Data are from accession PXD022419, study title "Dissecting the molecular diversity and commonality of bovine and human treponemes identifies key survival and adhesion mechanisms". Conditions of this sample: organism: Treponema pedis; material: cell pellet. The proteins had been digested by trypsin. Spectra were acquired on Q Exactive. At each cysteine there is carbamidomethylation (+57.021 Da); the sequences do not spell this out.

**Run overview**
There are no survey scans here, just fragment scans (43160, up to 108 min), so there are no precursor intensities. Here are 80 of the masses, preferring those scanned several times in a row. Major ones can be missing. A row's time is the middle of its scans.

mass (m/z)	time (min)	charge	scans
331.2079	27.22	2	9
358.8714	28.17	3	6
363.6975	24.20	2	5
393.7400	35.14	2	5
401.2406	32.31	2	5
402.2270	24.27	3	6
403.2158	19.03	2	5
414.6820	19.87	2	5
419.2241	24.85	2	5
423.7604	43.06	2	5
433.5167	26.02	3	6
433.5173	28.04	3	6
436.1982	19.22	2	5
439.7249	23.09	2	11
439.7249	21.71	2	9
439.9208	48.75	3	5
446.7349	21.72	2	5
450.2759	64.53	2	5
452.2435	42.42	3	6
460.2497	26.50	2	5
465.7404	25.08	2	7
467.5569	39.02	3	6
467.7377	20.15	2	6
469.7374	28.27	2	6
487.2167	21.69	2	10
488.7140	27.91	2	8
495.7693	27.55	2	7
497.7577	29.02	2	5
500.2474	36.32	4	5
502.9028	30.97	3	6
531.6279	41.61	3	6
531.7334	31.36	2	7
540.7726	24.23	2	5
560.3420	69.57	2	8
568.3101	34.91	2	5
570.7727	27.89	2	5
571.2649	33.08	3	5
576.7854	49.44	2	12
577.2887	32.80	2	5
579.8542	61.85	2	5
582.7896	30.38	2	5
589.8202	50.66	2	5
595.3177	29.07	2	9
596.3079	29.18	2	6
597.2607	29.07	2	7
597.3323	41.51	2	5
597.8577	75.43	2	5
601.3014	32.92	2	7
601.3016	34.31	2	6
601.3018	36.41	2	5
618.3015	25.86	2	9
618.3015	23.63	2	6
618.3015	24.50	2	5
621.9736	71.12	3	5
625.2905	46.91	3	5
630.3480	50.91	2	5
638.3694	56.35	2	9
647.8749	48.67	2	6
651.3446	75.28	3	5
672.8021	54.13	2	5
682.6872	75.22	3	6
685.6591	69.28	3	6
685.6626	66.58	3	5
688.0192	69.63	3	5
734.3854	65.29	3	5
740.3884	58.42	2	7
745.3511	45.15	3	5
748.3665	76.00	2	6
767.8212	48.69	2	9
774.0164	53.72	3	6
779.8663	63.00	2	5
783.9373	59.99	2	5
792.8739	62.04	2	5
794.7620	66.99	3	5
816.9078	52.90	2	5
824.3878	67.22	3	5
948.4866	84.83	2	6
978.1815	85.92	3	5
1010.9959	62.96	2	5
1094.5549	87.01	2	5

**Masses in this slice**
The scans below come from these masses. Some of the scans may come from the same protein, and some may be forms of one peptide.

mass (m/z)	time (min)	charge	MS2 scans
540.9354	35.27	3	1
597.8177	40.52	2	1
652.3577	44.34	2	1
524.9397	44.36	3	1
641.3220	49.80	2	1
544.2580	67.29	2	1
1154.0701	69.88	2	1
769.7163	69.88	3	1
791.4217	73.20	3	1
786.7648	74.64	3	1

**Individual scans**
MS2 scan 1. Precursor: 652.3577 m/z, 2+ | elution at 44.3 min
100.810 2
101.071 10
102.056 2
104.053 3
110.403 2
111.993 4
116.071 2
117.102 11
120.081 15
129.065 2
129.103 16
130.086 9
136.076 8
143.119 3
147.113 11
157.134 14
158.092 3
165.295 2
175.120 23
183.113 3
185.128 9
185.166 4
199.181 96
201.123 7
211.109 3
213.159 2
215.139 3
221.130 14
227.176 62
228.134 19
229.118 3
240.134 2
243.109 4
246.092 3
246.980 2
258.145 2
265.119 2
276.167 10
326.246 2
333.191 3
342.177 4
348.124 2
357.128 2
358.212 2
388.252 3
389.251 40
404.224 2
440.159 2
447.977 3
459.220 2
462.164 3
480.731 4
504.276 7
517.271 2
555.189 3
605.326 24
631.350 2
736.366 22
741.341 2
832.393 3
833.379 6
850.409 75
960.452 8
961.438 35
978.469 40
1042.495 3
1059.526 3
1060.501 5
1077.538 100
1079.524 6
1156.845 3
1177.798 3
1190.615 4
Peptide call: IIVQNMTDLTR
P(correct): 99%
Next best: none
From: Cyclic nucleotide-binding protein (TPE_2295, S6A911, Treponema pedis)
What each peak is: imm(Q) (101.07), imm(M) (104.05), y1-NH3 (158.09), y1 (175.12), int. IV-CO (185.17), a2 (199.18), int. DL-CO (201.12), int. IV (213.16), int. LT (215.14), b2 (227.18), int. VQ (228.13), int. DL (229.12), int. QN (243.11), int. NM (246.09), y2 (276.17), b3 (326.25), int. VQN (342.18), int. MTD (348.12), y3 (389.25), int. NMTD (462.16), y8-H2O++ (480.73), y4 (504.28), y5 (605.33), y6 (736.37), y7-H2O (832.39), y7-NH3 (833.38), y7 (850.41), y8-H2O (960.45), y8-NH3 (961.44), y8 (978.47), y9-H2O (1059.53), y9-NH3 (1060.50), y9 (1077.54), y10 (1190.62)

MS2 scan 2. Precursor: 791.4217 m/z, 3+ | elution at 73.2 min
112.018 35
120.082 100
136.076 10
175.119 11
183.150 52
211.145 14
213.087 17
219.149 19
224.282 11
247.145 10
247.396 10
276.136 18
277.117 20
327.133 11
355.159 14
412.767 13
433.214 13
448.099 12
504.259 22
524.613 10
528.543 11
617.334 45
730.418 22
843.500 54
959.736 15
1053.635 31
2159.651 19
Peptide call: TGFSGTTDLLNPDPIILIAGNSR
P(correct): 90%
Next best: none
From: YbbR-like protein (TPE_2198, S5ZPW1, Treponema pedis)
What each peak is: imm(F) (120.08), y1 (175.12), int. PI-CO (183.15), int. PI (211.15), int. PD (213.09), y4 (433.21), y5 (504.26), y6 (617.33), y7 (730.42), y8 (843.50), y10 (1053.64)

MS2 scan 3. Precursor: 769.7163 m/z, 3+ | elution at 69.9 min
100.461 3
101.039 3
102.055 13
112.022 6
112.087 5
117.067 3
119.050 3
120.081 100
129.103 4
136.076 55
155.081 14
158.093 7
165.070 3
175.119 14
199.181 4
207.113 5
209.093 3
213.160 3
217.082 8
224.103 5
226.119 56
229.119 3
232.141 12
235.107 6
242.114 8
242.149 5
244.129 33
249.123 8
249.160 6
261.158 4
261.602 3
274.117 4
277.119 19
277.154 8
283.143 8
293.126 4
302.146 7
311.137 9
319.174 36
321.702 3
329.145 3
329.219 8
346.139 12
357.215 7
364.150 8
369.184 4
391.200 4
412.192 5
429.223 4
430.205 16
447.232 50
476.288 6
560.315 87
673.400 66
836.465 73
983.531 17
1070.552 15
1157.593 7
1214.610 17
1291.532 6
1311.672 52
Peptide call: GSVIFSEFEPGSSFYLIQSGR
P(correct): 99%
Next best: none
From: Cyclic nucleotide-binding protein (TPE_2295, S6A911, Treponema pedis)
What each peak is: imm(E) (102.06), imm(R-NH3) (112.09), a2 (117.07), imm(F) (120.08), imm(Y) (136.08), int. PG (155.08), y1-NH3 (158.09), y1 (175.12), int. FS-CO (207.11), int. VI (213.16), int. SE (217.08), int. PGS-H2O (224.10), b3-H2O (226.12), y2 (232.14), int. FS (235.11), int. PGS (242.11), int. IQ (242.15), b3 (244.13), int. EF-CO (249.12), int. YL-CO (249.16), int. IF (261.16), int. EF (277.12), int. YL (277.15), int. FY-CO (283.14), y3-NH3 (302.15), int. FY (311.14), y3 (319.17), int. PGSS (329.15), a4 (329.22), int. FSE-H2O (346.14), b4 (357.22), int. FSE (364.15), y4-H2O (429.22), y4-NH3 (430.21), y4 (447.23), y5 (560.32), y6 (673.40), y7 (836.47), y8 (983.53), y10 (1157.59), y11 (1214.61), y12 (1311.67)

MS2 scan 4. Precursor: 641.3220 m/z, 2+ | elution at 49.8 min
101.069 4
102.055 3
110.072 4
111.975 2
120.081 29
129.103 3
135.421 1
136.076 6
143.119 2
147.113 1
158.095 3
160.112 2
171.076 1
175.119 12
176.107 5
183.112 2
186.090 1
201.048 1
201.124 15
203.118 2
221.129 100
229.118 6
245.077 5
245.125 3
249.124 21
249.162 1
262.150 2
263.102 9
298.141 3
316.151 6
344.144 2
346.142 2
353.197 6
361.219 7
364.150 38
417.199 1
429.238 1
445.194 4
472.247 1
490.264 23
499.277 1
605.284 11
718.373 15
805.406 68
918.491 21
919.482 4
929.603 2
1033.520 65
Peptide call: TFDISIDEVSR
P(correct): 99%
Next best: none
From: Cyclic nucleotide-binding protein (TPE_2295, S6A911, Treponema pedis)
What each peak is: imm(E) (102.06), imm(F) (120.08), y1-NH3 (158.10), y1 (175.12), int. IS-H2O (183.11), int. IS (201.12), a2 (221.13), int. DI (229.12), int. DE (245.08), y2-NH3 (245.13), b2 (249.12), y2 (262.15), int. FD (263.10), int. DIS-H2O (298.14), int. DIS (316.15), int. DEV (344.14), b3-H2O (346.14), y3 (361.22), b3 (364.15), int. DISI (429.24), int. SIDE (445.19), y4-H2O (472.25), y4 (490.26), y5 (605.28), y6 (718.37), y7 (805.41), y8 (918.49), y9 (1033.52)

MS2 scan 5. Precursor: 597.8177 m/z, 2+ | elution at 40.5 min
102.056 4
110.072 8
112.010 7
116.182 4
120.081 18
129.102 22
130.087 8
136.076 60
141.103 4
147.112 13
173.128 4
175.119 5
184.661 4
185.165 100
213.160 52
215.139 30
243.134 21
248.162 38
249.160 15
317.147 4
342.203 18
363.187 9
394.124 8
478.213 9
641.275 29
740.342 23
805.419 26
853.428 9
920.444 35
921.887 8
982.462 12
Peptide call: VIEIVYDDTK
P(correct): 99%
Next best: none
From: YibE/F family protein (TPE_0396, S5ZK04, Treponema pedis)
What each peak is: imm(E) (102.06), y1-H2O (129.10), y1-NH3 (130.09), imm(Y) (136.08), y1 (147.11), a2 (185.17), b2 (213.16), int. IE-CO (215.14), int. IE (243.13), y2 (248.16), b3 (342.20), y3 (363.19), int. YDD (394.12), y4 (478.21), y5 (641.28), y6 (740.34), y7 (853.43), y8 (982.46)

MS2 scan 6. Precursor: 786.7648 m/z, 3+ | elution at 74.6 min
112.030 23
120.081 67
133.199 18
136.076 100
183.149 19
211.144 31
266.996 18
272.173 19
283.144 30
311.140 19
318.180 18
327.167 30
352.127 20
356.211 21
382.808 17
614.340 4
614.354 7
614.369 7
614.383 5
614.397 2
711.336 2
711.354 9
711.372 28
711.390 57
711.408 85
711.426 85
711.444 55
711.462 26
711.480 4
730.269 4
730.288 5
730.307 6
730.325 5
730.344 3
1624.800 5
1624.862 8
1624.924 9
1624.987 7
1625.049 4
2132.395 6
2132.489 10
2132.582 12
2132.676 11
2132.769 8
Peptide call: YFSVPLIIENSGDLVPSAAIPR
P(correct): 50%
Next best: none
From: YbbR-like protein (TPE_2198, S5ZPW1, Treponema pedis), if the peptide is right
What each peak is: imm(F) (120.08), imm(Y) (136.08), y2 (272.17), a2 (283.14), b2 (311.14), int. PSAA (327.17), y7++ (356.21), y6 (614.37), y7 (711.41)

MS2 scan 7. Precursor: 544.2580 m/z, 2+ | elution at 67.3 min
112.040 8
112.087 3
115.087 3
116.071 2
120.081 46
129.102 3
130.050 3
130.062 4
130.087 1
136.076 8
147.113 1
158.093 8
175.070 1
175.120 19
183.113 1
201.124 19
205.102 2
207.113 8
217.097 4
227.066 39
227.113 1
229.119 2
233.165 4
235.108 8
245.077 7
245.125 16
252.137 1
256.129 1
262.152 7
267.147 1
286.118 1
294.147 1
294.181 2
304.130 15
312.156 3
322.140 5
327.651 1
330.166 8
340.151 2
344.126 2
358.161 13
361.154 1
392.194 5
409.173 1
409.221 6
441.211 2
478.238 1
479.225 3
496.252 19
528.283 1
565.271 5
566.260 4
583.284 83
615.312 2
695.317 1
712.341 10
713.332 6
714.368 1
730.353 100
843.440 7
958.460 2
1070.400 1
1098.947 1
Peptide call: [Acetyl]-SDLFSSFSR
P(correct): 99%
Next best: none
From: Cyclic nucleotide-binding protein (TPE_2295, S6A911, Treponema pedis)
What each peak is: imm(R-NH3) (112.09), imm(F) (120.08), b1 (130.05), y1-NH3 (158.09), int. SS (175.07), y1 (175.12), int. DL-CO (201.12), int. FS-CO (207.11), int. FS-H2O (217.10), b2-H2O (227.07), int. DL (229.12), int. FS (235.11), b2 (245.08), y2-NH3 (245.13), y2 (262.15), int. FSS-H2O (304.13), int. FSS (322.14), a3 (330.17), b3-H2O (340.15), b3 (358.16), y3-NH3 (392.19), int. SSFS (409.17), y3 (409.22), y4-H2O (478.24), y4-NH3 (479.23), y4 (496.25), y5-H2O (565.27), y5-NH3 (566.26), y5 (583.28), y6-H2O (712.34), y6-NH3 (713.33), y6 (730.35), y7 (843.44), y8 (958.46)

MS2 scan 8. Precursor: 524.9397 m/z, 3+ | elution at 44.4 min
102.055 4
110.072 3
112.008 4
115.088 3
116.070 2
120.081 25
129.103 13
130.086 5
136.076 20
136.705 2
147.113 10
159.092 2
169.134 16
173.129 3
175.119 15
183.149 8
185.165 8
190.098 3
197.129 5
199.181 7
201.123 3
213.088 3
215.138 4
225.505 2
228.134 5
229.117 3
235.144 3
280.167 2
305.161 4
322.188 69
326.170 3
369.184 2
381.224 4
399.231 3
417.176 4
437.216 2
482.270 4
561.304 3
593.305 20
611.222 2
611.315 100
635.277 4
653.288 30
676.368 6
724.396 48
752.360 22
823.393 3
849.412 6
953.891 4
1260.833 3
Peptide call: ELRPDIPVESDFR
P(correct): 99%
Next best: none
From: YibE/F family protein (TPE_0396, S5ZK04, Treponema pedis)
What each peak is: a1 (102.06), imm(F) (120.08), int. PV-CO (169.13), y1 (175.12), int. PV (197.13), int. DI-CO (201.12), int. PD (213.09), a2 (215.14), int. DI (229.12), y2-NH3 (305.16), y2 (322.19), int. PDI (326.17), b3-H2O (381.22), b3 (399.23), y3 (437.22), int. LRPD (482.27), b5-H2O (593.31), b5 (611.32), y5-H2O (635.28), y5 (653.29), b6 (724.40), y6 (752.36), y7 (849.41)

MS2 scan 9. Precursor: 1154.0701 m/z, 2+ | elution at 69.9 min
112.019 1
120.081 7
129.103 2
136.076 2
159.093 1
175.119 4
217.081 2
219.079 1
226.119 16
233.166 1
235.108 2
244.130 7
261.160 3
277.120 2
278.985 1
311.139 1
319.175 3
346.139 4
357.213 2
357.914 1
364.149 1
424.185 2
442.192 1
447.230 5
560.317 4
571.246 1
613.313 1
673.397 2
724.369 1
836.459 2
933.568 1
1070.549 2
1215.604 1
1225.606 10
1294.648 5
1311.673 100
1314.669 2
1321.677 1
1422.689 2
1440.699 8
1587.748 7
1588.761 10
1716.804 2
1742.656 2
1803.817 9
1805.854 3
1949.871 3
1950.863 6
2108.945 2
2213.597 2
The same neutral mass as scan 3, in a different charge state and at about the same time. Shared peaks include that scan's b4, y1, y3, y4, y5, y6, y7 and y12.
Peptide call: GSVIFSEFEPGSSFYLIQSGR
P(correct): 99%
Next best: none
From: Cyclic nucleotide-binding protein (TPE_2295, S6A911, Treponema pedis)
What each peak is: imm(F) (120.08), imm(Y) (136.08), y1 (175.12), int. SE (217.08), b3-H2O (226.12), int. IF-CO (233.17), int. FS (235.11), b3 (244.13), int. IF (261.16), int. EF (277.12), int. FY (311.14), y3 (319.18), int. FSE-H2O (346.14), b4 (357.21), int. FSE (364.15), y4 (447.23), y5 (560.32), y6 (673.40), y7 (836.46), y9 (1070.55), y12-NH3 (1294.65), y12 (1311.67), y13-H2O (1422.69), y13 (1440.70), y15 (1716.80)

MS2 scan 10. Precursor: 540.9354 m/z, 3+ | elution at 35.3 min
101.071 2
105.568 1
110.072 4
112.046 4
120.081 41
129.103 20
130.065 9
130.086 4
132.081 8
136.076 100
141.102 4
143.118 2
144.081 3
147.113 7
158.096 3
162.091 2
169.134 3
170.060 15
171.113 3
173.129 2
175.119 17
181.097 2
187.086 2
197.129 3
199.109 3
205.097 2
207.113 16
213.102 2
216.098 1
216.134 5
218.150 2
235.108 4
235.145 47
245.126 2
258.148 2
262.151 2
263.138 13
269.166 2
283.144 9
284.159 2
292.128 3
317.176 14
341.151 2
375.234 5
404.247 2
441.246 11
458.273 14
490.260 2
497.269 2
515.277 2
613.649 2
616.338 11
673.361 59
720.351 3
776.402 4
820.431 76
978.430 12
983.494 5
Peptide call: WAGISKEETEDSIR
P(correct): 90%
Next best: none
From: Cyclic nucleotide-binding protein (TPE_2295, S6A911, Treponema pedis)
What each peak is: y1 (175.12), y3 (375.23), y4 (490.26), y6 (720.35), y8 (978.43)
Probable co-eluting peptide: VYFGGTPVSR (2+), giving y2 (262.15), b2 (263.14), y4 (458.27), y6 (616.34), y7 (673.36), y8 (820.43), y9 (983.49)

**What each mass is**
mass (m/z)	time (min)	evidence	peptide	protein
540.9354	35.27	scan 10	WAGISKEETEDSIR	Cyclic nucleotide-binding protein (S6A911)
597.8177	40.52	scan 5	VIEIVYDDTK	YibE/F family protein (S5ZK04)
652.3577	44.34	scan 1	IIVQNMTDLTR	Cyclic nucleotide-binding protein (S6A911)
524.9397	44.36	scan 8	ELRPDIPVESDFR	YibE/F family protein (S5ZK04)
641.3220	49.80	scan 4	TFDISIDEVSR	Cyclic nucleotide-binding protein (S6A911)
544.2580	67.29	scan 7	[Acetyl]-SDLFSSFSR	Cyclic nucleotide-binding protein (S6A911)
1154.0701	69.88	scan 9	GSVIFSEFEPGSSFYLIQSGR	Cyclic nucleotide-binding protein (S6A911)
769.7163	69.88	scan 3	GSVIFSEFEPGSSFYLIQSGR	Cyclic nucleotide-binding protein (S6A911)
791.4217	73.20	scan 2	TGFSGTTDLLNPDPIILIAGNSR	YbbR-like protein (S5ZPW1)
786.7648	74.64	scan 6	YFSVPLIIENSGDLVPSAAIPR (only a guess)	YbbR-like protein (S5ZPW1), if the peptide is right

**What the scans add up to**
- Scans 1, 3, 4, 7, 9 and 10: 5 peptides of Cyclic nucleotide-binding protein (TPE_2295, S6A911, Treponema pedis). These scans cover residues 2-10, 18-38, 155-179 and 194-204 of its 219 residues.
- Scans 5 and 8: 2 peptides of YibE/F family protein (TPE_0396, S5ZK04, Treponema pedis). These scans cover residues 79-101 of its 417 residues.